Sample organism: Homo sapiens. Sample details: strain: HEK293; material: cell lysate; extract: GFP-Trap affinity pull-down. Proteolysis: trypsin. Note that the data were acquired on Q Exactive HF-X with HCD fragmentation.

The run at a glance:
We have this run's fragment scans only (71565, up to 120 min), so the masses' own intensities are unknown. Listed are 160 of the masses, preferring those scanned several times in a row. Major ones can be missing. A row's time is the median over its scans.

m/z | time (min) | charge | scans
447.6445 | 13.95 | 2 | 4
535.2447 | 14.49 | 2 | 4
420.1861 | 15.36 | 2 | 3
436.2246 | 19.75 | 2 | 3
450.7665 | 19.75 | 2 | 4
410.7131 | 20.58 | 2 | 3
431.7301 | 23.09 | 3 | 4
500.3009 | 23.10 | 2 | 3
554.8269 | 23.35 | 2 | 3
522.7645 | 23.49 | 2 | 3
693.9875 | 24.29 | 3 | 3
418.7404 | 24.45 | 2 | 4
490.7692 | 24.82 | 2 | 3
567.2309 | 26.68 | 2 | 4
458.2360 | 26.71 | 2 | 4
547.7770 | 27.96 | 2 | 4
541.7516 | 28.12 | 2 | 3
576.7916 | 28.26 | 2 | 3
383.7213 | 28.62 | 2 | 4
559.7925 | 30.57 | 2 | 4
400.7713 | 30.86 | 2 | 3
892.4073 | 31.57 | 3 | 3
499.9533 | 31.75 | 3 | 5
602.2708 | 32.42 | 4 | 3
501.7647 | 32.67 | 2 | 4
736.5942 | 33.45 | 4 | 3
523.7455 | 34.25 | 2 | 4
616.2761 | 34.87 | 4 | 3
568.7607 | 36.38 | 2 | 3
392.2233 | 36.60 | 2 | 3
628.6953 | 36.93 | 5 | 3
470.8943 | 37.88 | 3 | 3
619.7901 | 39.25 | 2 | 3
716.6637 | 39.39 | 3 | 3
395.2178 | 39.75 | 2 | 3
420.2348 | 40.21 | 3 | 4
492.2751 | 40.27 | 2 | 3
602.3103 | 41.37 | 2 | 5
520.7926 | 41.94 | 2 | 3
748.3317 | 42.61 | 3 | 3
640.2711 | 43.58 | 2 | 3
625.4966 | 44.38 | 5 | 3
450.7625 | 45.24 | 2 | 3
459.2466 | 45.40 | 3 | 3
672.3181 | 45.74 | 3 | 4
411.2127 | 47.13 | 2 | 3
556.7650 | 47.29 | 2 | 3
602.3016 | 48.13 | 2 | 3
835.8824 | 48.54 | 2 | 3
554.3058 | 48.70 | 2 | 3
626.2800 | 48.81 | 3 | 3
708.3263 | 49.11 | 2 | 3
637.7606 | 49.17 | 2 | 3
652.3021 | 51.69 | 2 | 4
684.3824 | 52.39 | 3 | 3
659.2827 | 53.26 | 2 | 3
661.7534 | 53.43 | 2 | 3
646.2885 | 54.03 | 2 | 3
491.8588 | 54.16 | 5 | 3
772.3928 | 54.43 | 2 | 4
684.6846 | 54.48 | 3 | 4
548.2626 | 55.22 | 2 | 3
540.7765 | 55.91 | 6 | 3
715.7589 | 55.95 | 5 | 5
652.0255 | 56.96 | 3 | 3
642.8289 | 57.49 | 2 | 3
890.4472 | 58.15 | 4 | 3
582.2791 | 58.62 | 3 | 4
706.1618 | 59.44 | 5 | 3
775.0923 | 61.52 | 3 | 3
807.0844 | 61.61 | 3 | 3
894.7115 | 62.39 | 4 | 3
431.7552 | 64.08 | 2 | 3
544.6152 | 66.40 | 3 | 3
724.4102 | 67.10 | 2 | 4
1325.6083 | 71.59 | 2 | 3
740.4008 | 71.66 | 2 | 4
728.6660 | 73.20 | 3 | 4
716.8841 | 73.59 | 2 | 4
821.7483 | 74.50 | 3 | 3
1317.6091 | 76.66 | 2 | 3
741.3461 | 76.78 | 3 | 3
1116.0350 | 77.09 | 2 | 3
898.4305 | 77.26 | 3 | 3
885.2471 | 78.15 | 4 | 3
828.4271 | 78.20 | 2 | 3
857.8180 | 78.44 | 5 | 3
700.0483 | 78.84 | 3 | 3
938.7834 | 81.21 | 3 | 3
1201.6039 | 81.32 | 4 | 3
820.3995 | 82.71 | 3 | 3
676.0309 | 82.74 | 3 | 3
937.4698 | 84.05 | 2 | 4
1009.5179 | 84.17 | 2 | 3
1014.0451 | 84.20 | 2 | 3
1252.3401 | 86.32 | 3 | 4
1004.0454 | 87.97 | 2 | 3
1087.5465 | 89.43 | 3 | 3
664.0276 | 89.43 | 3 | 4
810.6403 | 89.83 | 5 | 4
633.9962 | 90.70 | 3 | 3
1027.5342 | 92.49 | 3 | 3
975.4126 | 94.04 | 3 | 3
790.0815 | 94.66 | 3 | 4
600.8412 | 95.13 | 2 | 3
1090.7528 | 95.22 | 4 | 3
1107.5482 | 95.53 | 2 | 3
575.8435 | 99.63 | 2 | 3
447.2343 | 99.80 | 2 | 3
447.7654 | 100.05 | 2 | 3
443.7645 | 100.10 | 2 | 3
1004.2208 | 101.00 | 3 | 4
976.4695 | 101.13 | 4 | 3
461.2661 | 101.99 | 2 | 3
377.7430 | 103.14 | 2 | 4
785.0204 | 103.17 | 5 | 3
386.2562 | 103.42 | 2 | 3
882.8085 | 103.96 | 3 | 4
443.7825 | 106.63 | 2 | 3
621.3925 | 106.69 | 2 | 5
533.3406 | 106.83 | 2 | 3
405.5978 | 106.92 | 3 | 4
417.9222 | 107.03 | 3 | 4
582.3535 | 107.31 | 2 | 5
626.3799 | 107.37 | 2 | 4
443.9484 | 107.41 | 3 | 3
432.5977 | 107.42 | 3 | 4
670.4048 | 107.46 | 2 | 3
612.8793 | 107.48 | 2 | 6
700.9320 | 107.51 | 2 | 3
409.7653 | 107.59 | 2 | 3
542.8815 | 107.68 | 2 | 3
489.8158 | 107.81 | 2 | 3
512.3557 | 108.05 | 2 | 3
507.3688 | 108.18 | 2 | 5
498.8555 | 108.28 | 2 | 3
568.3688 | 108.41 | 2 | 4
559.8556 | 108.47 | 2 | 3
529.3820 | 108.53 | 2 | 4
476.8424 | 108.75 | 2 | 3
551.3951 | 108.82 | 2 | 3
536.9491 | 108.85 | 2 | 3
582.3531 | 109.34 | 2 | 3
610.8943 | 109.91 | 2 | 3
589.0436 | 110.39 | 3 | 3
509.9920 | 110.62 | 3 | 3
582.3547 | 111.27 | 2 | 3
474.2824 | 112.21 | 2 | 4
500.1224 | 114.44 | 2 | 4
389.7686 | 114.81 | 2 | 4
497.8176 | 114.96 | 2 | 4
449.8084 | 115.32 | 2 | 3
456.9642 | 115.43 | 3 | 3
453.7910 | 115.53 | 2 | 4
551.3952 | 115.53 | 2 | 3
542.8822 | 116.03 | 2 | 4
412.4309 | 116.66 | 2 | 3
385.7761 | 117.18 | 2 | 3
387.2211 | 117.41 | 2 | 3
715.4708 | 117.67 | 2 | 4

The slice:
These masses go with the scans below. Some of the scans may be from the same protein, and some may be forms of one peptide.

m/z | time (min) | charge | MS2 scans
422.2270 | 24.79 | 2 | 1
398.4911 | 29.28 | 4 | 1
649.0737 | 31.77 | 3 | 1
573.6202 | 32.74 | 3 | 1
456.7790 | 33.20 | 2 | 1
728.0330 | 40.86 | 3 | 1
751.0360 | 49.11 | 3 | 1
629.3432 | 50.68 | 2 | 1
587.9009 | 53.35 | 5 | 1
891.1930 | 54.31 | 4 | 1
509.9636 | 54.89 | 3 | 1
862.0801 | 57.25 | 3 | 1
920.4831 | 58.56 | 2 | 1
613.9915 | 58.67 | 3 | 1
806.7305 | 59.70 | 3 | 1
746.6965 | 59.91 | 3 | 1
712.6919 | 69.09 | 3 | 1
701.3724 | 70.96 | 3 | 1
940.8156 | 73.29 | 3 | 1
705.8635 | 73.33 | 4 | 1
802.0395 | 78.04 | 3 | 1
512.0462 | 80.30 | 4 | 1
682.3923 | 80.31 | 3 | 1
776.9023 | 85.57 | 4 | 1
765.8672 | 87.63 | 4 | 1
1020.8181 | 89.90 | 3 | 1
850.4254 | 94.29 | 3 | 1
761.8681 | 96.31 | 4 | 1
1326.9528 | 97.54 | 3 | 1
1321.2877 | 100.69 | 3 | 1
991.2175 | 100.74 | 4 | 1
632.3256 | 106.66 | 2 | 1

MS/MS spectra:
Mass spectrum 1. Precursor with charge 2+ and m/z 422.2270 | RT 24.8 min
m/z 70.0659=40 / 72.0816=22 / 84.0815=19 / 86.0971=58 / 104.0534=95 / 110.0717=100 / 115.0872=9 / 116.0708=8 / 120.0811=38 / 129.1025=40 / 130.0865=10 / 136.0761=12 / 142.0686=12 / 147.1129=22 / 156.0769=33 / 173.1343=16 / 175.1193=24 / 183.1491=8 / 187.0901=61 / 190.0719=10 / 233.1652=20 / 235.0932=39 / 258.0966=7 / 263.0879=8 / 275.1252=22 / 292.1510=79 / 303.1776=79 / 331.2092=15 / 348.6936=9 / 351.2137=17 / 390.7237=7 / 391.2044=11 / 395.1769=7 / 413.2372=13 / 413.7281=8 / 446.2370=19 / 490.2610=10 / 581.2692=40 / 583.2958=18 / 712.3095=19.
Assigned peaks: 175.12 (y1), 331.21 (y3), 446.24 (y4), 583.30 (y5), 292.15 (y5^2+), 348.69 (y6^2+), 233.17 (a2), 72.08 (imm. V), 86.10 (imm. L/I), 110.07 (imm. H), 120.08 (imm. F)
Potential peptides:
- FLHDVGR (prob. 99%)
Source protein: tRNA-dihydrouridine(47) synthase [NAD(P)(+)]-like (DUS3L, Q96G46)

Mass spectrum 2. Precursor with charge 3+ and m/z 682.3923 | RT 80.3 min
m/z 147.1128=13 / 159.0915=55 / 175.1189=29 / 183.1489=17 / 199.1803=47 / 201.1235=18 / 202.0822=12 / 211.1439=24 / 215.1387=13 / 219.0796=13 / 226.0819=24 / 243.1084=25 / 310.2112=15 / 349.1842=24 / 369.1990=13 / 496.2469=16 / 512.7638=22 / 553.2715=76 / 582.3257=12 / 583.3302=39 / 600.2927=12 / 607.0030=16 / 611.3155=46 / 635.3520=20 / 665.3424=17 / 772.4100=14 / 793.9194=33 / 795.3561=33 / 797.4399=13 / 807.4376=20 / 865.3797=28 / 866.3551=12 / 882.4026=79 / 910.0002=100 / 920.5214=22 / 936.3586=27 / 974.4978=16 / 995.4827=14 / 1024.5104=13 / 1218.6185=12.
Assigned peaks: 175.12 (y1), 369.20 (y3), 583.33 (y5), 910.00 (y16^2+), 607.00 (y16^3+), 199.18 (a2), 611.32 (int. PELRD), 159.09 (imm. W)
Potential peptides:
- LLPELRDWGVALVTLHGR (prob. 60%)
Source protein: tRNA-dihydrouridine(47) synthase [NAD(P)(+)]-like (DUS3L, Q96G46), if the peptide is right
Probably mixed in: VSENDFEDLLSNQGFSSR (3+, m/z 681.98): 349.18 (y3), 553.27 (y5), 882.40 (y8), 936.36 (b8)

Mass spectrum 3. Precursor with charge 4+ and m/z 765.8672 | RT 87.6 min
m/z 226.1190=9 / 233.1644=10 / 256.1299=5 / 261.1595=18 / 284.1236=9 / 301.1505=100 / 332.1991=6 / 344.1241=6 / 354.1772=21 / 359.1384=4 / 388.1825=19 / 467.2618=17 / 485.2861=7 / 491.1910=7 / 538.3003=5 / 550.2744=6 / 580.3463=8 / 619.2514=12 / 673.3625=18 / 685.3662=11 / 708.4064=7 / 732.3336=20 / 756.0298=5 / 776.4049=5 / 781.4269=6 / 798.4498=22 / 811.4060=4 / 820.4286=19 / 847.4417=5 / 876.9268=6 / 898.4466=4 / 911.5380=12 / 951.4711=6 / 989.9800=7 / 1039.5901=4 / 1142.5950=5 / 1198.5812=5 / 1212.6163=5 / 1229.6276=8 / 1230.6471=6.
Assigned peaks: 673.36 (y6), 820.43 (y7), 951.47 (y8), 876.93 (b16^2+), 989.98 (b18^2+)
Potential peptides:
- SADVEKLADELHM[Oxidation]PSLPEMMFGDNVLR (prob. 55%)
Source protein: TIP41-like protein (TIPRL, O75663), if the peptide is right
Probably mixed in: LFAPQQILQCSPAN (2+, m/z 765.39): 261.16 (b2), 301.15 (y3), 332.20 (b3), 388.18 (y4), 491.19 (y5), 619.25 (y6), 685.37 (b6), 732.33 (y7), 798.45 (b7), 911.54 (b8), 1039.59 (b9), 1142.60 (b10), 1198.58 (y11), 1229.63 (b11)

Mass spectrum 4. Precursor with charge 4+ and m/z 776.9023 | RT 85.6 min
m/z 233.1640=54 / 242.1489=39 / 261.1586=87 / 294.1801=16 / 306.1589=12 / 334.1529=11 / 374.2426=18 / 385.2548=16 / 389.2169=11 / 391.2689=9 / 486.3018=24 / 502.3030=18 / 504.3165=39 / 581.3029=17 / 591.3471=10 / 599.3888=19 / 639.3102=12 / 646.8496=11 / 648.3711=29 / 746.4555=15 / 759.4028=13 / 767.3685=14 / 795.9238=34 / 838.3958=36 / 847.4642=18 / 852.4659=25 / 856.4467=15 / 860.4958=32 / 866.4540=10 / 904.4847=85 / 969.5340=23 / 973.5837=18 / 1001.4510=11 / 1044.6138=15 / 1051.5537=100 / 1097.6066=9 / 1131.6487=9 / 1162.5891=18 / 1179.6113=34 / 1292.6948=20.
Assigned peaks: 639.31 (y5), 767.37 (y6), 838.40 (y7), 1001.45 (y8), 795.92 (b14^2+), 852.47 (b15^2+), 856.45 (b23^3+), 648.37 (b12-H2O^2+)
Potential peptides:
- KVTEDALIRTVSYNILADTYAQTEFSR (prob. 90%)
Source protein: 2',5'-phosphodiesterase 12 (PDE12, Q6L8Q7)
Probably mixed in: IGTADRELIQTSALNFLTPLR (3+, m/z 777.10): 385.25 (y3), 486.30 (y4), 599.39 (y5), 746.46 (y6), 860.50 (y7), 969.53 (b9), 973.58 (y8), 1044.61 (y9), 1131.65 (y10)

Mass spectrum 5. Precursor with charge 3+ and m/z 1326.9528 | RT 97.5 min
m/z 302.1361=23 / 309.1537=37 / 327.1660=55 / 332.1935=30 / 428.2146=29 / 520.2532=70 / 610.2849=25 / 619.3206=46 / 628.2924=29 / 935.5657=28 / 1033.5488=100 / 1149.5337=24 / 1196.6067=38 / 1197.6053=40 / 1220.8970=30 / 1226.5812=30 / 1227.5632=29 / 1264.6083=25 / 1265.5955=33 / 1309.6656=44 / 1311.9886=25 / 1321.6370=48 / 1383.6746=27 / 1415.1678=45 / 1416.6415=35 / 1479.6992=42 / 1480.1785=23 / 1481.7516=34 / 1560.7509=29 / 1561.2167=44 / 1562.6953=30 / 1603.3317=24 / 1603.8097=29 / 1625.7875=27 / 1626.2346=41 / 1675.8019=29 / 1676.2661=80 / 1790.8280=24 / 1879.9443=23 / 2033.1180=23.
Assigned peaks: 332.19 (y3), 520.25 (y5), 619.32 (y6), 1033.55 (y10), 1196.61 (y11), 1481.75 (y14), 1264.61 (y23^2+), 1415.17 (y26^2+), 1479.70 (y27^2+), 1561.22 (y28^2+), 1676.27 (y30^2+), 1790.83 (y32^2+), 302.14 (b3), 628.29 (b6), 610.28 (b6-H2O), 1562.70 (b14-H2O), 309.15 (int. PTQ-H2O), 327.17 (int. PTQ), 428.21 (int. PTQT), 1197.61 (y11 isotope)
Potential peptides:
- SVDPTQTEYQ[Deamidated]GMIEIVEEGDM[Oxidation]KGEVYPFGIVGMANK (prob. 65%)
- SVDPTQTEYQGMIEIVEEGDM[Oxidation]KGEVYPFGIVGMANK selected as M+1 (prob. 10%)
- SVDPTQTEYQ[Deamidated]GM[Oxidation]IEIVEEGDMKGEVYPFGIVGMANK (prob. 10%)
Source protein: Cold shock domain-containing protein E1 (CSDE1, O75534)

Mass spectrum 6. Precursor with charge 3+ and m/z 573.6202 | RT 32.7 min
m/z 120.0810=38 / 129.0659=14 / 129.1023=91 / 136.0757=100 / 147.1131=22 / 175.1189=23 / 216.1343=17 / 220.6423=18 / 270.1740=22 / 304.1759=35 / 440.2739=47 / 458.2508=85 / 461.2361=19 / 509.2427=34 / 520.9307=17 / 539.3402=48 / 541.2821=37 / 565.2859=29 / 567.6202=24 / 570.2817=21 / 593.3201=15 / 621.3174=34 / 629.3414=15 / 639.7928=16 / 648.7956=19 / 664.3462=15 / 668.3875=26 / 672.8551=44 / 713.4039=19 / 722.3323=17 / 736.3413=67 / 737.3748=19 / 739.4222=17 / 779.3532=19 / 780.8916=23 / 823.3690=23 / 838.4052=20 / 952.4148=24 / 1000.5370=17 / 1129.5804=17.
Assigned peaks: 147.11 (y1), 461.24 (y4), 129.10 (y1-H2O), 567.62 (precursor-H2O^3+), 120.08 (imm. F)
Potential peptides:
- EQFHQFLEAKGQEK (prob. 60%)
Source protein: tRNA-dihydrouridine(47) synthase [NAD(P)(+)]-like (DUS3L, Q96G46), if the peptide is right

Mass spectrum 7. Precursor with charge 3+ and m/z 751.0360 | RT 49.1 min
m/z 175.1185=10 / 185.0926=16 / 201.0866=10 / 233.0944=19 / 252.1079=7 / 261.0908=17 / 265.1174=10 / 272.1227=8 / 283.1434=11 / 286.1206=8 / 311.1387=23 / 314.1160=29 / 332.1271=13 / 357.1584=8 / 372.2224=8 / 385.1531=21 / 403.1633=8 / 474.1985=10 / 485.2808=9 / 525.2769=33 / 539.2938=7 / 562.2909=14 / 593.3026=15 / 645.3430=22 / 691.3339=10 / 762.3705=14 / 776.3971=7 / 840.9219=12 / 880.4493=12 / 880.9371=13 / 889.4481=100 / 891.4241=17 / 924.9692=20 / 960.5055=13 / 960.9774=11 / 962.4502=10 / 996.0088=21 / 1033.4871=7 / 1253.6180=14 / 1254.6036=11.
Assigned peaks: 525.28 (y5), 840.92 (y15^2+), 889.45 (y16^2+), 924.97 (y17^2+), 996.01 (y19^2+), 261.09 (b2), 332.13 (b3), 403.16 (b4), 474.20 (b5), 880.45 (y16-H2O^2+), 880.94 (y16-NH3^2+), 314.12 (b3-H2O), 385.15 (b4-H2O), 233.09 (a2)
Potential peptides:
- EMAAAPPGRFNIENIDGPHSK (prob. 90%)
Source protein: NOP protein chaperone 1 (NOPCHAP1, Q8N5I9)

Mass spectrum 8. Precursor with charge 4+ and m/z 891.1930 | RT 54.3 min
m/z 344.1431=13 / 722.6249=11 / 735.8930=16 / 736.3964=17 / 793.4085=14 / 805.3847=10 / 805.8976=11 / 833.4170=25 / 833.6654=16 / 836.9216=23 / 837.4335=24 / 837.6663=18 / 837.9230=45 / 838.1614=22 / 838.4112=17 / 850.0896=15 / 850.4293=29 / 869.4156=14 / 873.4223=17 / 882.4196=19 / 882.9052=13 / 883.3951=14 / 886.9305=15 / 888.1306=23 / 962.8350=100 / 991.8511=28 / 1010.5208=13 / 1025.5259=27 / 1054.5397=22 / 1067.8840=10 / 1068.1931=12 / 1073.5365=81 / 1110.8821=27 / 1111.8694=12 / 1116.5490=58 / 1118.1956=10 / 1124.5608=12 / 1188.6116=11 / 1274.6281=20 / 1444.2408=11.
Assigned peaks: 735.89 (y13^2+), 793.41 (y14^2+), 836.92 (y15^2+), 1010.52 (y18^2+), 1124.56 (y20^2+), 1188.61 (y21^2+), 1274.63 (y23^2+), 850.09 (y23^3+), 962.84 (y26^3+), 991.85 (y27^3+), 1025.53 (y28^3+), 1054.54 (y29^3+), 1073.54 (y30^3+), 1116.55 (y31^3+), 837.67 (y31^4+), 344.14 (b3), 883.40 (b9-H2O), 886.93 (precursor-NH3^4+), 736.40 (y13^2+ isotope), 837.92 (y31^4+ isotope), 850.43 (y23^3+ isotope)
Potential peptides:
- DVEGSTSPQIGDKVEFSISDKQRPGQQVATCVR (prob. 90%)
Source protein: Cold shock domain-containing protein E1 (CSDE1, O75534)

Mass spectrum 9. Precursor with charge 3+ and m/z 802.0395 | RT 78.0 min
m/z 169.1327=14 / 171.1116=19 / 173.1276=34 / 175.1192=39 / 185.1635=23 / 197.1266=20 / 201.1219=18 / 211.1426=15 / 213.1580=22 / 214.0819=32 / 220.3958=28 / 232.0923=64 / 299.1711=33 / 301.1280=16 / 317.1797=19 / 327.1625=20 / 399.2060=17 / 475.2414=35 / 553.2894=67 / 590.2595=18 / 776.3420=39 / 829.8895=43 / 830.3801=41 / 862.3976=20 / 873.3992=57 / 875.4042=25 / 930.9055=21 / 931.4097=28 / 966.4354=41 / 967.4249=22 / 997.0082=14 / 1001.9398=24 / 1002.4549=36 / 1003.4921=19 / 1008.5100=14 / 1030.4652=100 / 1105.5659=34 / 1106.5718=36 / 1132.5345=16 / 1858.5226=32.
Assigned peaks: 175.12 (y1), 475.24 (y3), 590.26 (y4), 776.34 (y5), 875.40 (y6), 1003.49 (y7), 1132.53 (y8), 829.89 (y12^2+), 873.40 (y13^2+), 930.91 (y14^2+), 966.44 (y15^2+), 1001.94 (y16^2+), 1030.47 (y17^2+), 232.09 (b3), 214.08 (b3-H2O), 327.16 (b4-H2O), 171.11 (int. IG), 173.13 (int. SI-CO), 201.12 (int. SI), 301.13 (int. NW), 931.41 (y14^2+ isotope)
Potential peptides:
- SGSIGAADSPENWEKVWDNWR (prob. 99%)
Source protein: Abasic site processing protein HMCES (HMCES, Q96FZ2)

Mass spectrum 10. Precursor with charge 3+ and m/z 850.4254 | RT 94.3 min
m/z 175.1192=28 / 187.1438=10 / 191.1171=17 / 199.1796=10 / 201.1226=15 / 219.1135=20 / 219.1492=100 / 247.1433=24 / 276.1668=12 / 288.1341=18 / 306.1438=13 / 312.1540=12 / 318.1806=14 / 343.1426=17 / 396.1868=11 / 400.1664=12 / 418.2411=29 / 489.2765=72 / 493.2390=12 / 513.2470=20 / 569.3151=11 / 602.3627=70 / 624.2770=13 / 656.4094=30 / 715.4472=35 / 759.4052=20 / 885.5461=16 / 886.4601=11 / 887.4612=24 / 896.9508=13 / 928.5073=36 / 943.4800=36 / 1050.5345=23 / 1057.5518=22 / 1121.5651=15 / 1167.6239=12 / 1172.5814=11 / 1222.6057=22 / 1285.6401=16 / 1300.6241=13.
Assigned peaks: 175.12 (y1), 276.17 (y2), 759.41 (y6), 887.46 (y7), 1050.53 (y8), 1121.57 (y9), 1222.61 (y10), 219.11 (b2), 306.14 (b3), 288.13 (b3-H2O), 191.12 (a2)
Potential peptides:
- AFSFPETVFTTVTAYQNQQITR (prob. 90%)
Source protein: T-box transcription factor TBX18 (TBX18, O95935)

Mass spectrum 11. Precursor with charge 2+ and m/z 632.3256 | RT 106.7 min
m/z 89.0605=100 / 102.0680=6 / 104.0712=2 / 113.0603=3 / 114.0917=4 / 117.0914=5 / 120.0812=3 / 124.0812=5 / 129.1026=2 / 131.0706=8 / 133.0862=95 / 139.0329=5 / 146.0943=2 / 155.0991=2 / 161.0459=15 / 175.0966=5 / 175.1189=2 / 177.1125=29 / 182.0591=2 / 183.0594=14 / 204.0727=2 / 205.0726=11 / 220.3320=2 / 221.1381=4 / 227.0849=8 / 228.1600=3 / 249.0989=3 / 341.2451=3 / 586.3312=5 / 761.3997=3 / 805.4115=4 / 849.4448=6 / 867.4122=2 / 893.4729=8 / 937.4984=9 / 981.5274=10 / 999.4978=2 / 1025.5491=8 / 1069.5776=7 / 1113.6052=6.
Assigned peaks: no ion series assigned
Potential peptides: no reliable match

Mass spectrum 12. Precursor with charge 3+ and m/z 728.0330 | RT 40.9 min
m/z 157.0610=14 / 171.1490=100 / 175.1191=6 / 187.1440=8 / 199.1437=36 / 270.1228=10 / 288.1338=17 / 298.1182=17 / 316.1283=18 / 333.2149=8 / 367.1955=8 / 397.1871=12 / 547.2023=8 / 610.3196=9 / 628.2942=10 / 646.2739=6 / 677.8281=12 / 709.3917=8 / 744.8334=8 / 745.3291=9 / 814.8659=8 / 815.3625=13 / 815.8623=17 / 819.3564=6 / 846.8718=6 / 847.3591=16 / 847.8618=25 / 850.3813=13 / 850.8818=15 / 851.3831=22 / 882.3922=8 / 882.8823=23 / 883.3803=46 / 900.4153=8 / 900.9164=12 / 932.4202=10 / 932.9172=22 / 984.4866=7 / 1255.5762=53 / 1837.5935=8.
Assigned peaks: 984.49 (y18^2+), 187.14 (a2)
Potential peptides:
- ITTTFGEHLNAVQASAEHQK (prob. 60%)
Source protein: Nucleoporin NDC1 (NDC1, Q9BTX1), if the peptide is right

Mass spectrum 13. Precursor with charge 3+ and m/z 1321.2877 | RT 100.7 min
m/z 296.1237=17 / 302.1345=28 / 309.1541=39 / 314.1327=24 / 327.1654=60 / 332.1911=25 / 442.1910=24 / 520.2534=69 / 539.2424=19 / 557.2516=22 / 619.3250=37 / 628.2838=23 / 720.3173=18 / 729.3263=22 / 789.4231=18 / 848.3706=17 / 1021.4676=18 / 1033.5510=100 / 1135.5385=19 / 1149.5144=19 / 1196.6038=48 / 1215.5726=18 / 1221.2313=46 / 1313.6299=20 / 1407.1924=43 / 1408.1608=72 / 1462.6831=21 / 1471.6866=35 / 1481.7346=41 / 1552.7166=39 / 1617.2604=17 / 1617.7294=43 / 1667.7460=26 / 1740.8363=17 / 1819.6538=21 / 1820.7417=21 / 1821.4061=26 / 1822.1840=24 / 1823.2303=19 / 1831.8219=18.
Assigned peaks: 332.19 (y3), 520.25 (y5), 619.33 (y6), 789.42 (y8), 1033.55 (y10), 1196.60 (y11), 1481.73 (y14), 1135.54 (y21^2+), 1407.19 (y26^2+), 1552.72 (y28^2+), 1617.26 (y29^2+), 302.13 (b3), 628.28 (b6), 1021.47 (b9), 1149.51 (b10), 1462.68 (y27-NH3^2+), 296.12 (int. DPT-H2O), 309.15 (int. PTQ-H2O), 314.13 (int. DPT), 327.17 (int. PTQ), 442.19 (int. DPTQ), 557.25 (int. PTQTE), 720.32 (int. PTQTEY)
Potential peptides:
- SVDPTQTEYQGMIEIVEEGDMKGEVYPFGIVGMANK (prob. 90%)
Source protein: Cold shock domain-containing protein E1 (CSDE1, O75534)

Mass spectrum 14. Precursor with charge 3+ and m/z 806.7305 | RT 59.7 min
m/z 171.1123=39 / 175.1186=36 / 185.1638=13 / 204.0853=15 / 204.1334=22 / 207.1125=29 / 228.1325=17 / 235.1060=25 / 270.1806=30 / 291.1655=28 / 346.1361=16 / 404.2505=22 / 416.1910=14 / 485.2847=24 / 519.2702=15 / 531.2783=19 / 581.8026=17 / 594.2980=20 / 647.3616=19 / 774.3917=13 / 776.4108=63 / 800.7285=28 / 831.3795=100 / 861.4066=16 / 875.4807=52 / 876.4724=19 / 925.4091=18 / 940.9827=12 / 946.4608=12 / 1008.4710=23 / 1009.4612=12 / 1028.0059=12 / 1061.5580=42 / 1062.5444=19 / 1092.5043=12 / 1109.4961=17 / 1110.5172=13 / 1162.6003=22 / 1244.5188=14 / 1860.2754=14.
Assigned peaks: 204.13 (y2), 291.17 (y3), 404.25 (y4), 519.27 (y5), 647.36 (y6), 776.41 (y7), 875.48 (y8), 1061.56 (y9), 531.28 (y9^2+), 1162.60 (y10), 581.80 (y10^2+), 940.98 (y17^2+), 1028.01 (y19^2+), 235.11 (b2), 1008.47 (b10), 1109.50 (b11), 346.14 (b3-H2O), 1092.50 (b11-NH3), 207.11 (a2), 800.73 (precursor-H2O^3+)
Potential peptides:
- FSESSKEGGVTFTWVEKDISGK (prob. 99%)
Source protein: Signal transducer and activator of transcription 3 (STAT3, P40763)

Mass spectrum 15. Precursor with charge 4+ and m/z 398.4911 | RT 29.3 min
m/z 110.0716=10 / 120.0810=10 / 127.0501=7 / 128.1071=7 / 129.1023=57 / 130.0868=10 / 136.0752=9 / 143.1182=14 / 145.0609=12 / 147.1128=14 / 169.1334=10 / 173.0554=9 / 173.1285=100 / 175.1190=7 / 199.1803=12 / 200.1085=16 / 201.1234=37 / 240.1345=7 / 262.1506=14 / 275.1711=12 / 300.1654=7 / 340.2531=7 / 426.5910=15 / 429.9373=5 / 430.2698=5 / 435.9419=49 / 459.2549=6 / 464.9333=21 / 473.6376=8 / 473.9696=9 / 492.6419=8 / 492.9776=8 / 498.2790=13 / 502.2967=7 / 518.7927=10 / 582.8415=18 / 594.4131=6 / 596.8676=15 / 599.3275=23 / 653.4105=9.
Assigned peaks: 175.12 (y1), 262.15 (y2), 200.11 (y3^2+), 498.28 (y4), 599.33 (y5), 300.17 (y5^2+), 653.41 (y11^2+), 435.94 (y11^3+), 473.64 (y12^3+), 492.64 (y13^3+), 173.06 (b2), 596.87 (b11^2+), 145.06 (a2), 110.07 (imm. H), 473.97 (y12^3+ isotope), 492.98 (y13^3+ isotope)
Potential peptides:
- DGLIIRKPVTVHSR (prob. 99%)
Source protein: Large ribosomal subunit protein eL19 (RPL19, P84098)

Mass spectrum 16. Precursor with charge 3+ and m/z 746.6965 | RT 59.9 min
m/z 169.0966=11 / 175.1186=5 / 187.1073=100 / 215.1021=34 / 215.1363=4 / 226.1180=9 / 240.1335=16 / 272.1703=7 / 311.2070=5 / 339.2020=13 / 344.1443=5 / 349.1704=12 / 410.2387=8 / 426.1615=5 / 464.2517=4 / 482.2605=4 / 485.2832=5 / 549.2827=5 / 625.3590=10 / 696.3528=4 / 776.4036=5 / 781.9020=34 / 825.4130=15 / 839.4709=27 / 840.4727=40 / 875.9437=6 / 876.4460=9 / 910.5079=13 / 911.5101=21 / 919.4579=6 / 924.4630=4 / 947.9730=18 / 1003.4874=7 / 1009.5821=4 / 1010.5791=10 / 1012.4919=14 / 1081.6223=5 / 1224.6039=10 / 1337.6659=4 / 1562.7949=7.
Assigned peaks: 349.17 (y3), 549.28 (y5), 696.35 (y6), 924.46 (y8), 1224.60 (y11), 1562.79 (y14), 781.90 (y14^2+), 875.94 (y16^2+), 919.46 (y17^2+), 947.97 (y18^2+), 1012.49 (y19^2+), 215.10 (b2), 344.14 (b3), 1003.49 (y19-H2O^2+), 187.11 (a2), 226.12 (int. PQ), 339.20 (int. PQI), 876.45 (y16^2+ isotope)
Potential peptides:
- DVEGSTSPQIGDKVEFSISDK (prob. 99%)
Source protein: Cold shock domain-containing protein E1 (CSDE1, O75534)

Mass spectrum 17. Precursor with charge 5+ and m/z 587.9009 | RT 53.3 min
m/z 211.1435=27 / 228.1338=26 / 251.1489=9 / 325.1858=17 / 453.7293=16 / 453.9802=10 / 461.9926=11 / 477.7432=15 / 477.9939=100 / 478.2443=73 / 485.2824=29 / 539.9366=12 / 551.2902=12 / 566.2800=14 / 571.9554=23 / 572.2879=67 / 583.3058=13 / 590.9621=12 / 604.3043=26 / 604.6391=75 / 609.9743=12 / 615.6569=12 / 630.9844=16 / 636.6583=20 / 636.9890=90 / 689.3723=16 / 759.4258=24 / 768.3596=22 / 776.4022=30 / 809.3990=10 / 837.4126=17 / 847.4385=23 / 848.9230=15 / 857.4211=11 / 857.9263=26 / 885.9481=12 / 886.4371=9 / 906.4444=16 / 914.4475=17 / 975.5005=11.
Assigned peaks: 837.41 (y15^2+), 885.95 (y16^2+), 590.96 (y16^3+), 914.45 (y17^2+), 609.97 (y17^3+), 251.15 (b2), 768.36 (b7), 809.40 (b16^2+)
Potential peptides:
- LHSTSQNINLGPSGNPHAKPTDFDFLK (prob. 60%)
Source protein: Serine/threonine-protein kinase Sgk3 (SGK3, Q96BR1), if the peptide is right

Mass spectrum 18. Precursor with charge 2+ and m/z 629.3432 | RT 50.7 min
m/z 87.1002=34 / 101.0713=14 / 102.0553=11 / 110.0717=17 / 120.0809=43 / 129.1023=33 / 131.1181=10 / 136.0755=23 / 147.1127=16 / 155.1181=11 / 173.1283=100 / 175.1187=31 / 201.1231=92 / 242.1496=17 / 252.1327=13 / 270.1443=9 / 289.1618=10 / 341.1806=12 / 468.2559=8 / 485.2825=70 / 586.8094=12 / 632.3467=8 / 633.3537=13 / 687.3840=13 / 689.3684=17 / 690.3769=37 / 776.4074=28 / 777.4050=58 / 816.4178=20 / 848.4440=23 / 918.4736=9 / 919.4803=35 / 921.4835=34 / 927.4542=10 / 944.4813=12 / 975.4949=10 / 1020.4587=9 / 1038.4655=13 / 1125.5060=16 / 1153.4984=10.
Assigned peaks: 147.11 (y1), 687.38 (y6), 816.42 (y7), 944.48 (y8), 201.12 (b2), 129.10 (y1-H2O), 927.45 (y8-NH3), 173.13 (a2), 101.07 (imm. Q), 102.06 (imm. E)
Potential peptides:
- SLLQEAQNNLK (prob. 99%)
Source protein: Inositol-pentakisphosphate 2-kinase (IPPK, Q9H8X2)

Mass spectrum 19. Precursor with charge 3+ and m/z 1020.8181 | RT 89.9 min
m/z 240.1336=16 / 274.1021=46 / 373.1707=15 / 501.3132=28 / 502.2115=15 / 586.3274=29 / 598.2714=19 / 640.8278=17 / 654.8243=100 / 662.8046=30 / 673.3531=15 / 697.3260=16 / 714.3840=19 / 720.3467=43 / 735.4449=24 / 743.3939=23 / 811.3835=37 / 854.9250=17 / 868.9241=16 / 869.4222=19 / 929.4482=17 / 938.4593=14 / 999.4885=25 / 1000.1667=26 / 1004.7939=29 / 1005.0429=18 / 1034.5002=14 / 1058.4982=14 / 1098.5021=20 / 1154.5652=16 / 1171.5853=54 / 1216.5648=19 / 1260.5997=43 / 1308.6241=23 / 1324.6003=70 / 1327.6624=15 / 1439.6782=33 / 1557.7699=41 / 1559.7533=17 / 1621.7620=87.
Assigned peaks: 501.31 (y4), 673.35 (y6), 1098.50 (y9), 1324.60 (y11), 662.80 (y11^2+), 1621.76 (y14), 811.38 (y14^2+), 274.10 (b3), 373.17 (b4), 502.21 (b5), 743.39 (b7), 929.45 (b9), 1058.50 (b10), 1171.59 (b11), 1308.62 (b12), 654.82 (b12^2+), 1439.68 (b13), 720.35 (b13^2+), 868.92 (b16^2+), 1034.50 (y9-CH4SO), 1260.60 (y11-CH4SO), 1557.77 (y14-CH4SO), 1154.57 (b11-NH3), 999.49 (precursor-CH4SO^3+), 869.42 (b16^2+ isotope)
Potential peptides:
- SADVEKLADELHMPSLPEMM[Oxidation]FGDNVLR (prob. 60%)
- SADVEKLADELHMPSLPEM[Oxidation]MFGDNVLR (prob. 40%)
Same sequence; the site is what is uncertain.
Source protein: TIP41-like protein (TIPRL, O75663)

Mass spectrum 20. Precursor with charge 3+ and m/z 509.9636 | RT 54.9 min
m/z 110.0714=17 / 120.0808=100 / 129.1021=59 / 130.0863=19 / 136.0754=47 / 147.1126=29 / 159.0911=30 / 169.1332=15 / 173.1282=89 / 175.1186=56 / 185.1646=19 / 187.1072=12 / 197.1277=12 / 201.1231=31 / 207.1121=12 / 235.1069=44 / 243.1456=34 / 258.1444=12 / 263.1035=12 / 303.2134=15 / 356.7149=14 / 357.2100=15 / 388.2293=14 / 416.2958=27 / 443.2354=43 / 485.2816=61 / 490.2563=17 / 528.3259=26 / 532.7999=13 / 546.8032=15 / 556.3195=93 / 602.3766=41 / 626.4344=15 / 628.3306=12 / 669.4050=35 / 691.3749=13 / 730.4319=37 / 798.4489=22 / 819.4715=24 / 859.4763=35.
Assigned peaks: 175.12 (y1), 303.21 (y2), 416.30 (y3), 602.38 (y4), 730.43 (y5), 859.48 (y6), 443.24 (b5), 556.32 (b6), 669.41 (b7), 798.45 (b8), 357.21 (y5-NH3^2+), 528.33 (a6), 159.09 (imm. W)
Potential peptides:
- RGTAGLLEQWLKR (prob. 99%)
Source protein: Abasic site processing protein HMCES (HMCES, Q96FZ2)

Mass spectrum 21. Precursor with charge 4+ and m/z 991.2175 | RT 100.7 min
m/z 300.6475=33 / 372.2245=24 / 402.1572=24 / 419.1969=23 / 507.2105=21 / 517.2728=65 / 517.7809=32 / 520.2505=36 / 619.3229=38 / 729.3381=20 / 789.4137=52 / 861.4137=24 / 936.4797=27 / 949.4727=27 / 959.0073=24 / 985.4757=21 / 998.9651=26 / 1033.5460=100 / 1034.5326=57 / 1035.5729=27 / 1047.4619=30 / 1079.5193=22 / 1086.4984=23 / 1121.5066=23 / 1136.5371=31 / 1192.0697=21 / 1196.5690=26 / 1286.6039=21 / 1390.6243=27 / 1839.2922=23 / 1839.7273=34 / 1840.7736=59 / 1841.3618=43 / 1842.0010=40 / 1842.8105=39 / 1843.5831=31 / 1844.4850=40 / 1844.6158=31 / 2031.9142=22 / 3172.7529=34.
The same neutral mass as scan 13, in a different charge state and at about the same time. Shared peaks include that scan's y5, y6, y8 and y10.
Assigned peaks: 520.25 (y5), 619.32 (y6), 789.41 (y8), 936.48 (y9), 1033.55 (y10), 517.27 (y10^2+), 1192.07 (y22^2+), 729.34 (b7), 2031.91 (b18-H2O), 1842.81 (b34-NH3^2+)
Potential peptides:
- SVDPTQTEYQGMIEIVEEGDMKGEVYPFGIVGMANK (prob. 60%)
Source protein: Cold shock domain-containing protein E1 (CSDE1, O75534), if the peptide is right

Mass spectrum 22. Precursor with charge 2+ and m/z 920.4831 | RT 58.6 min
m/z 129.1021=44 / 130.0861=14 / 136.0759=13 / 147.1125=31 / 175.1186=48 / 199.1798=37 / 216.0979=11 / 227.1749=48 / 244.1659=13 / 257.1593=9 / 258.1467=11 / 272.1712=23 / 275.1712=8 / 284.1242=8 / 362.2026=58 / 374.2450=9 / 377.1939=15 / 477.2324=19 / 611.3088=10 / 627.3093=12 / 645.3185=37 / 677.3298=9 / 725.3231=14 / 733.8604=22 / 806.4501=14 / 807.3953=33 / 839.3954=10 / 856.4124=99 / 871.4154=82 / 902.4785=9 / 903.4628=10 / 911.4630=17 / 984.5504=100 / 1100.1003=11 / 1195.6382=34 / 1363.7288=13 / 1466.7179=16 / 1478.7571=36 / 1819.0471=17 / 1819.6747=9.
Assigned peaks: 147.11 (y1), 275.17 (y2), 362.20 (y3), 477.23 (y4), 645.32 (y6), 856.41 (y8), 1466.72 (y13), 733.86 (y13^2+), 807.40 (y14^2+), 227.17 (b2), 374.25 (b3), 984.55 (b8), 1195.64 (b10), 1363.73 (b12), 1478.76 (b13), 129.10 (y1-H2O), 130.09 (y1-NH3), 257.16 (y2-H2O), 258.15 (y2-NH3), 627.31 (y6-H2O), 839.40 (y8-NH3), 199.18 (a2), 216.10 (int. SQ), 284.12 (int. PAD), 611.31 (int. PERID)
Potential peptides:
- LIFPERIDPNPADSQK (prob. 99%)
Source protein: TIP41-like protein (TIPRL, O75663)

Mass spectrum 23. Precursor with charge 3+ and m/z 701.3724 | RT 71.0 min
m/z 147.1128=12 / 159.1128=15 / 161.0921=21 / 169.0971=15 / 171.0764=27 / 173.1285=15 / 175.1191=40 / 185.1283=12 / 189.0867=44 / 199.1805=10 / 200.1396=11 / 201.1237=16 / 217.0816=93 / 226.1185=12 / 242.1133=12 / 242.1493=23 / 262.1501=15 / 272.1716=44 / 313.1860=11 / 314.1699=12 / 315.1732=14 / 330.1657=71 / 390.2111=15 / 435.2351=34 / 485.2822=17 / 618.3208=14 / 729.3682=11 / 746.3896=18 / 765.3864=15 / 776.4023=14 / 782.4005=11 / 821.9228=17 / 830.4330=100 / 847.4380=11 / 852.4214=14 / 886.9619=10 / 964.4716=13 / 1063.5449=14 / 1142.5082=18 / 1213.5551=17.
Assigned peaks: 175.12 (y1), 746.39 (y12^2+), 830.43 (y14^2+), 217.08 (b2), 330.17 (b3), 821.92 (y14-NH3^2+), 189.09 (a2), 169.10 (int. PA), 226.12 (int. PAG)
Potential peptides:
- SELLPAGWNNNKDLYVLR (prob. 90%)
Source protein: Proteasome inhibitor PI31 subunit (PSMF1, Q92530)

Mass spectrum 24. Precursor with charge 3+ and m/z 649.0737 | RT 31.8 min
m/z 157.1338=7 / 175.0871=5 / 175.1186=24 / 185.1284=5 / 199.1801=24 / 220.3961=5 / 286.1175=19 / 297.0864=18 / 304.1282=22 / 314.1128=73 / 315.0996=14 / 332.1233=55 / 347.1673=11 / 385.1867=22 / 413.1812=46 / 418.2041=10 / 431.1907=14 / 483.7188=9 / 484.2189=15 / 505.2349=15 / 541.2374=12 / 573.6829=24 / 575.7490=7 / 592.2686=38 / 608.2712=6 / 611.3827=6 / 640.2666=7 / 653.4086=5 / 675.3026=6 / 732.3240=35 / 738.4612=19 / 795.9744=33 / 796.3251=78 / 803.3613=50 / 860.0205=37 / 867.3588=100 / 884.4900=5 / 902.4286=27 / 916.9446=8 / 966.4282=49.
Assigned peaks: 175.12 (y1), 653.41 (y11^2+), 738.46 (y13^2+), 795.97 (y14^2+), 860.02 (y15^2+), 573.68 (y15^3+), 611.38 (y16^3+), 199.18 (a2)
Potential peptides:
- LIKDGLIIRKPVTVHSR (prob. 90%)
Source protein: Large ribosomal subunit protein eL19 (RPL19, P84098)

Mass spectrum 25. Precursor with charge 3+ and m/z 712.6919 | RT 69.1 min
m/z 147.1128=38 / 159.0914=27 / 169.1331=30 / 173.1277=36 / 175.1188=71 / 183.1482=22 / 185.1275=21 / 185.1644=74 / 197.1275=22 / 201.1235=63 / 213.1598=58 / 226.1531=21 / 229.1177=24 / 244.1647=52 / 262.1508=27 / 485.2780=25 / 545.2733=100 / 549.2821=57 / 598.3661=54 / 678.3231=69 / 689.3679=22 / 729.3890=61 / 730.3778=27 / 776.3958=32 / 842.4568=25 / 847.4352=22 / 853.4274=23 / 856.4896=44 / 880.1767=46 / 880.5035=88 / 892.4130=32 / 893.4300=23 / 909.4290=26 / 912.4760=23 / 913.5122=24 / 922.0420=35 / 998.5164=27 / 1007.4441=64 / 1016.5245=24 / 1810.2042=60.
Assigned peaks: 175.12 (y1), 549.28 (y5), 678.32 (y6), 892.41 (y8), 1007.44 (y9), 729.39 (b7), 1016.52 (b10), 912.48 (b9-NH3), 998.52 (b10-H2O)
Potential peptides:
- VRASLSDLSSLDDVEGMSVR (prob. 90%)
Source protein: E3 ubiquitin-protein ligase RNF34 (RNF34, Q969K3)

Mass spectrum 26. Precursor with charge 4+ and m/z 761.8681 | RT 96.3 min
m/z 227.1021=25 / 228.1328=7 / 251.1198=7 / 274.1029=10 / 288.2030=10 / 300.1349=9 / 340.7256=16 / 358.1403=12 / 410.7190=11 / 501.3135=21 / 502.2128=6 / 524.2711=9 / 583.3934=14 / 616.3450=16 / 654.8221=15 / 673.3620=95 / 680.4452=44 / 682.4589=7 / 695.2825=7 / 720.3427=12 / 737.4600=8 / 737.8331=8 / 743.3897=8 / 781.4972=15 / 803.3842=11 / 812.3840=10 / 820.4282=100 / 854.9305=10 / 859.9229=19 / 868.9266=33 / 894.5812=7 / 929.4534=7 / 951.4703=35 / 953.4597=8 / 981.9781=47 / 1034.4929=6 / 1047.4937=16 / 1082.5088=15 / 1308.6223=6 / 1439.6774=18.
Assigned peaks: 288.20 (y2), 501.31 (y4), 616.35 (y5), 673.36 (y6), 820.43 (y7), 410.72 (y7^2+), 951.47 (y8), 1082.51 (y9), 803.38 (y14^2+), 274.10 (b3), 502.21 (b5), 743.39 (b7), 929.45 (b9), 654.82 (b12^2+), 1439.68 (b13), 720.34 (b13^2+), 812.38 (b15^2+), 868.93 (b16^2+), 981.98 (b18^2+), 1047.49 (b19^2+), 859.92 (b16-H2O^2+), 227.10 (int. PE), 358.14 (int. PEM), 524.27 (int. PSLPE)
Potential peptides:
- SADVEKLADELHMPSLPEMMFGDNVLR (prob. 99%)
Source protein: TIP41-like protein (TIPRL, O75663)

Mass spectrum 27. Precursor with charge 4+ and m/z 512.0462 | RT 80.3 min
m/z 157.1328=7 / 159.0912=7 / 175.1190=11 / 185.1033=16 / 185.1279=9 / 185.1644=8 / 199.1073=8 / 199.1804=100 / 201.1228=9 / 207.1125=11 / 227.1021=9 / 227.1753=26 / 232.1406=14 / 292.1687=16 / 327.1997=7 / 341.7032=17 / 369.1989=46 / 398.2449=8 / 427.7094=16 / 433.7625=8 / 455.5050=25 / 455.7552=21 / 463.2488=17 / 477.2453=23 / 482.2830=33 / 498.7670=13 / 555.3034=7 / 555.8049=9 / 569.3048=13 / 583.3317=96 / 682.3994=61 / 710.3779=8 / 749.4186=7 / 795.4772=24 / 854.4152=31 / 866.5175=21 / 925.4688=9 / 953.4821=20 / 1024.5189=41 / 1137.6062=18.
Assigned peaks: 175.12 (y1), 232.14 (y2), 369.20 (y3), 185.10 (y3^2+), 482.28 (y4), 583.33 (y5), 292.17 (y5^2+), 682.40 (y6), 341.70 (y6^2+), 795.48 (y7), 398.24 (y7^2+), 866.52 (y8), 433.76 (y8^2+), 455.51 (y16^4+), 227.18 (b2), 199.18 (a2), 157.13 (int. AL-CO), 185.13 (int. AL), 199.11 (int. PE-CO), 201.12 (int. VT), 227.10 (int. PE), 159.09 (imm. W), 455.76 (y16^4+ isotope)
Potential peptides:
- LLPELRDWGVALVTLHGR (prob. 99%)
Source protein: tRNA-dihydrouridine(47) synthase [NAD(P)(+)]-like (DUS3L, Q96G46)

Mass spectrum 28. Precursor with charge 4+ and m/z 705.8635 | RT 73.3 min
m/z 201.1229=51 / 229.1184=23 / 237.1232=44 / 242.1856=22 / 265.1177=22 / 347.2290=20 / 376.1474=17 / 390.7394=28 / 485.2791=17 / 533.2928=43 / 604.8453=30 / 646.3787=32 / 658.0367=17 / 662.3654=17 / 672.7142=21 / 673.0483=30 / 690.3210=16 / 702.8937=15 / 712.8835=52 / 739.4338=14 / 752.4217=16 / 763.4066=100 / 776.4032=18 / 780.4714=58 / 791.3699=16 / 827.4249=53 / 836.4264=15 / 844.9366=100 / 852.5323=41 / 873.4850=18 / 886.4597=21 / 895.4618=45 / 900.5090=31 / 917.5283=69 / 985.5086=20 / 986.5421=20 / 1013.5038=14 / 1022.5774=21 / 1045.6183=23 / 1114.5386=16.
Assigned peaks: 347.23 (y3), 533.29 (y5), 646.38 (y6), 917.53 (y9), 1045.62 (y10), 604.85 (y11^2+), 662.37 (y12^2+), 712.88 (y13^2+), 763.41 (y14^2+), 844.94 (y15^2+), 895.46 (y16^2+), 229.12 (b2), 242.19 (y2-H2O), 900.51 (y9-NH3), 836.43 (y15-NH3^2+), 886.46 (y16-H2O^2+), 827.42 (b7-H2O), 1013.50 (b8-H2O), 1114.54 (b9-H2O), 690.32 (b11-NH3^2+), 201.12 (a2), 237.12 (int. TY-CO), 265.12 (int. TY), 376.15 (int. PYD)
Potential peptides:
- EVIKPYDWTYTTDYKGTLLGESLK (prob. 99%)
Source protein: TIP41-like protein (TIPRL, O75663)

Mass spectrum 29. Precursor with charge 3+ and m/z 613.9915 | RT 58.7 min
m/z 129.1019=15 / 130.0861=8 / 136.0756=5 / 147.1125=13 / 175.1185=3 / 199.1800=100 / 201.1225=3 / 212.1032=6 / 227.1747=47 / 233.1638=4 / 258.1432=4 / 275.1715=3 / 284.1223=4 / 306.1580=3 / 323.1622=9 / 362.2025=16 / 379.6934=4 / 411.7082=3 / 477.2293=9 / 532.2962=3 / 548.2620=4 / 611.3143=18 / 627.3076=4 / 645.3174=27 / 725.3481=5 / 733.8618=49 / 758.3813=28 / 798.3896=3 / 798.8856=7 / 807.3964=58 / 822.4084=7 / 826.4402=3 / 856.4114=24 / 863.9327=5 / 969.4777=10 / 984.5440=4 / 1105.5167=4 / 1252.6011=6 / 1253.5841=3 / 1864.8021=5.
The same neutral mass as scan 22, in a different charge state and at about the same time. The peaks in common include scan 22's y1, y2, y3, y4, y6, y8, y13^2+ and y14^2+.
Assigned peaks: 147.11 (y1), 275.17 (y2), 362.20 (y3), 477.23 (y4), 548.26 (y5), 645.32 (y6), 323.16 (y6^2+), 856.41 (y8), 733.86 (y13^2+), 807.40 (y14^2+), 863.93 (y15^2+), 227.17 (b2), 984.54 (b8), 129.10 (y1-H2O), 130.09 (y1-NH3), 258.14 (y2-NH3), 627.31 (y6-H2O), 725.35 (y13-NH3^2+), 798.39 (y14-H2O^2+), 798.89 (y14-NH3^2+), 532.30 (b9-H2O^2+), 199.18 (a2), 212.10 (int. PN), 284.12 (int. PAD), 611.31 (int. PERID)
Potential peptides:
- LIFPERIDPNPADSQK (prob. 99%)
Source protein: TIP41-like protein (TIPRL, O75663)

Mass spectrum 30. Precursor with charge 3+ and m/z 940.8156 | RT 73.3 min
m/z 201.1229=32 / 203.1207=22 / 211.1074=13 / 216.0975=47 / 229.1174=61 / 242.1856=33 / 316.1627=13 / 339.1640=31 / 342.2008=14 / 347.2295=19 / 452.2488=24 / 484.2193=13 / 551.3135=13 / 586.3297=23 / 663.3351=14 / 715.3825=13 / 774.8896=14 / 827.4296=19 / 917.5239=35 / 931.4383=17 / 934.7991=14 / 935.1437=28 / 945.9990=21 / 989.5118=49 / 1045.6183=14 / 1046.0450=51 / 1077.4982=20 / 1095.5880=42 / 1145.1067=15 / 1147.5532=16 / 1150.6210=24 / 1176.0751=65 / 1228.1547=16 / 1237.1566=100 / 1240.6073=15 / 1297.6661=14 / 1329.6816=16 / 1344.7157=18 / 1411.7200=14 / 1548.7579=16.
The same neutral mass as scan 28, at another charge and at about the same time. The peaks in common include scan 28's b2, y3, y9 and y10.
Assigned peaks: 347.23 (y3), 917.52 (y9), 1045.62 (y10), 1176.08 (y20^2+), 229.12 (b2), 342.20 (b3), 242.19 (y2-H2O), 211.11 (b2-H2O), 827.43 (b7-H2O), 201.12 (a2), 934.80 (precursor-H2O^3+), 935.14 (precursor-NH3^3+)
Potential peptides:
- EVIKPYDWTYTTDYKGTLLGESLK (prob. 90%)
Source protein: TIP41-like protein (TIPRL, O75663)

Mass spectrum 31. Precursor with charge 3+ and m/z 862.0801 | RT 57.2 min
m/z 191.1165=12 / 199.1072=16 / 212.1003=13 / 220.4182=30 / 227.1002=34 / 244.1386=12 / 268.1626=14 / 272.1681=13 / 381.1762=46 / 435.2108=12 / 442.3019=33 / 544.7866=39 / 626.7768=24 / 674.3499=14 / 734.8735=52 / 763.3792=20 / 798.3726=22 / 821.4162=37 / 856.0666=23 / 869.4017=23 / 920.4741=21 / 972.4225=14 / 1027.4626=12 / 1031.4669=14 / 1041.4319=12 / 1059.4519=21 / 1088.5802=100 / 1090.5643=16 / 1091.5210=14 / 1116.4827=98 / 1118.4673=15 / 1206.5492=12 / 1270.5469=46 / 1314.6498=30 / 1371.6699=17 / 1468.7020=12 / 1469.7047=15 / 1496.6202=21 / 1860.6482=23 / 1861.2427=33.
Assigned peaks: 442.30 (y4), 674.35 (y6), 821.42 (y7), 920.47 (y8), 1088.58 (y10), 544.79 (y10^2+), 1314.65 (y12), 1371.67 (y13), 734.87 (y14^2+), 763.38 (y15^2+), 244.14 (b2), 798.37 (b9), 869.40 (b10), 435.21 (b10^2+), 972.42 (b11), 1059.45 (b12), 1116.48 (b13), 1270.55 (b15), 1496.62 (b17), 1041.43 (b12-H2O), 626.78 (b15-H2O^2+), 856.07 (precursor-H2O^3+), 199.11 (int. PE-CO), 212.10 (int. PN), 227.10 (int. PE), 268.16 (int. PAV), 381.18 (int. PGPE)
Potential peptides:
- SRPNASGGAACSGPGPEPAVFCEPVVK (prob. 90%)
Source protein: 2',5'-phosphodiesterase 12 (PDE12, Q6L8Q7)

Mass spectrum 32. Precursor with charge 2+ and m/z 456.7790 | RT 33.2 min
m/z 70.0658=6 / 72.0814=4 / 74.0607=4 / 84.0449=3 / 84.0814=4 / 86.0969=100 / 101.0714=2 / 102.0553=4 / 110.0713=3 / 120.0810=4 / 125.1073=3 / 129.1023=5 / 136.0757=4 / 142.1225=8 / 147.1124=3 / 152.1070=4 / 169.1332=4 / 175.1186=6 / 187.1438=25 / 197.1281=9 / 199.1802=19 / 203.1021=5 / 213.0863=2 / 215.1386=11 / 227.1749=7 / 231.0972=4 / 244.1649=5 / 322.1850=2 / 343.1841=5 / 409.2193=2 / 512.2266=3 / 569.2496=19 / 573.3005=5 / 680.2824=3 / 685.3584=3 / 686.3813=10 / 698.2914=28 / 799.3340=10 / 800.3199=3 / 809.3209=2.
Assigned peaks: 147.11 (y1), 244.16 (y2), 573.30 (y5), 686.38 (y6), 227.17 (b2), 129.10 (y1-H2O), 199.18 (a2), 70.07 (imm. P), 84.04 (imm. Q-NH3), 84.08 (imm. K-NH3), 86.10 (imm. L/I), 101.07 (imm. Q)
Potential peptides:
- LLINSQPK (prob. 95%)
Source protein: NOP protein chaperone 1 (NOPCHAP1, Q8N5I9)
Probably mixed in: LTEGCSFR (2+, m/z 456.71): 175.12 (y1), 215.14 (b2), 322.19 (y2), 409.22 (y3), 512.23 (y4), 569.25 (y5), 698.29 (y6), 799.33 (y7)

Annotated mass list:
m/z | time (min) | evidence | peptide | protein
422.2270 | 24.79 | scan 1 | FLHDVGR | DUS3L
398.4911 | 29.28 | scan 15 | DGLIIRKPVTVHSR | RPL19
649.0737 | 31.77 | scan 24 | LIKDGLIIRKPVTVHSR | RPL19
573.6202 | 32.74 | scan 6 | EQFHQFLEAKGQEK (uncertain) | DUS3L, if the peptide is right
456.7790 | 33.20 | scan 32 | LLINSQPK | NOPCHAP1
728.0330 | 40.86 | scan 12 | ITTTFGEHLNAVQASAEHQK (uncertain) | NDC1, if the peptide is right
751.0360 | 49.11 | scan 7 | EMAAAPPGRFNIENIDGPHSK | NOPCHAP1
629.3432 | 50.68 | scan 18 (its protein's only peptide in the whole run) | SLLQEAQNNLK | IPPK (rests on one peptide)
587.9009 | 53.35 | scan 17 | LHSTSQNINLGPSGNPHAKPTDFDFLK (uncertain) | SGK3, if the peptide is right
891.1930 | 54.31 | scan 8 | DVEGSTSPQIGDKVEFSISDKQRPGQQVATCVR | CSDE1
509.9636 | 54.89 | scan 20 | RGTAGLLEQWLKR | HMCES
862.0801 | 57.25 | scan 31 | SRPNASGGAACSGPGPEPAVFCEPVVK | PDE12
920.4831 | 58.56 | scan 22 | LIFPERIDPNPADSQK | TIPRL
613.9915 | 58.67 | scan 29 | LIFPERIDPNPADSQK | TIPRL
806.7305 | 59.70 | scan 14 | FSESSKEGGVTFTWVEKDISGK | STAT3
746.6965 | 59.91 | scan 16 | DVEGSTSPQIGDKVEFSISDK | CSDE1
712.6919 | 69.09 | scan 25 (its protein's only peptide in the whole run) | VRASLSDLSSLDDVEGMSVR | RNF34 (rests on one peptide)
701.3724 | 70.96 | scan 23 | SELLPAGWNNNKDLYVLR | PSMF1
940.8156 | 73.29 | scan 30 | EVIKPYDWTYTTDYKGTLLGESLK | TIPRL
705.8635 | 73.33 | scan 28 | EVIKPYDWTYTTDYKGTLLGESLK | TIPRL
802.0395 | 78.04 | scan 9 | SGSIGAADSPENWEKVWDNWR | HMCES
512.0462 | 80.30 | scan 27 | LLPELRDWGVALVTLHGR | DUS3L
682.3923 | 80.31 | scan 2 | LLPELRDWGVALVTLHGR (uncertain) | DUS3L, if the peptide is right
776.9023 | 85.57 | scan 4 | KVTEDALIRTVSYNILADTYAQTEFSR | PDE12
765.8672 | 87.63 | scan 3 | SADVEKLADELHM[Oxidation]PSLPEMMFGDNVLR (uncertain) | TIPRL, if the peptide is right
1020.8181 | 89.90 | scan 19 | SADVEKLADELHMPSLPEMM[Oxidation]FGDNVLR (site uncertain) | TIPRL
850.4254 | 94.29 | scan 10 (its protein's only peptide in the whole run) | AFSFPETVFTTVTAYQNQQITR | TBX18 (rests on one peptide)
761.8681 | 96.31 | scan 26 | SADVEKLADELHMPSLPEMMFGDNVLR | TIPRL
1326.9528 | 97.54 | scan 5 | SVDPTQTEYQ[Deamidated]GMIEIVEEGDM[Oxidation]KGEVYPFGIVGMANK (modification uncertain) | CSDE1
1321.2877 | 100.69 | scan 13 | SVDPTQTEYQGMIEIVEEGDMKGEVYPFGIVGMANK | CSDE1
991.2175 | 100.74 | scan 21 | SVDPTQTEYQGMIEIVEEGDMKGEVYPFGIVGMANK (uncertain) | CSDE1, if the peptide is right
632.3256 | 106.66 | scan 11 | unknown | -

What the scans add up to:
- Scans 1 and 27: 2 peptides of tRNA-dihydrouridine(47) synthase [NAD(P)(+)]-like (DUS3L, Q96G46). These scans cover residues 143-149 and 450-467 of its 650 residues. Scans 2 and 6 may belong here too.
- Scans 4 and 31: 2 peptides of 2',5'-phosphodiesterase 12 (PDE12, Q6L8Q7). These scans cover residues 98-124 and 288-314 of its 609 residues.
- Scans 5, 8, 13 and 16: 3 peptides of Cold shock domain-containing protein E1 (CSDE1, O75534). These scans cover residues 476-508 and 607-642 of its 798 residues. Scan 21 may belong here too.
- Scans 7 and 32: 2 peptides of NOP protein chaperone 1 (NOPCHAP1, Q8N5I9). These scans cover residues 44-51 and 89-109 of its 185 residues.
- Scans 9 and 20: 2 peptides of Abasic site processing protein HMCES (HMCES, Q96FZ2). These scans cover residues 152-172 and 328-340 of its 354 residues.
- Scans 15 and 24: 2 peptides of Large ribosomal subunit protein eL19 (RPL19, P84098). These scans cover residues 44-60 of its 196 residues.
- Scans 19, 22, 26, 28, 29 and 30: 3 peptides of TIP41-like protein (TIPRL, O75663). These scans cover residues 30-56, 103-126 and 252-267 of its 272 residues. Scan 3 may belong here too.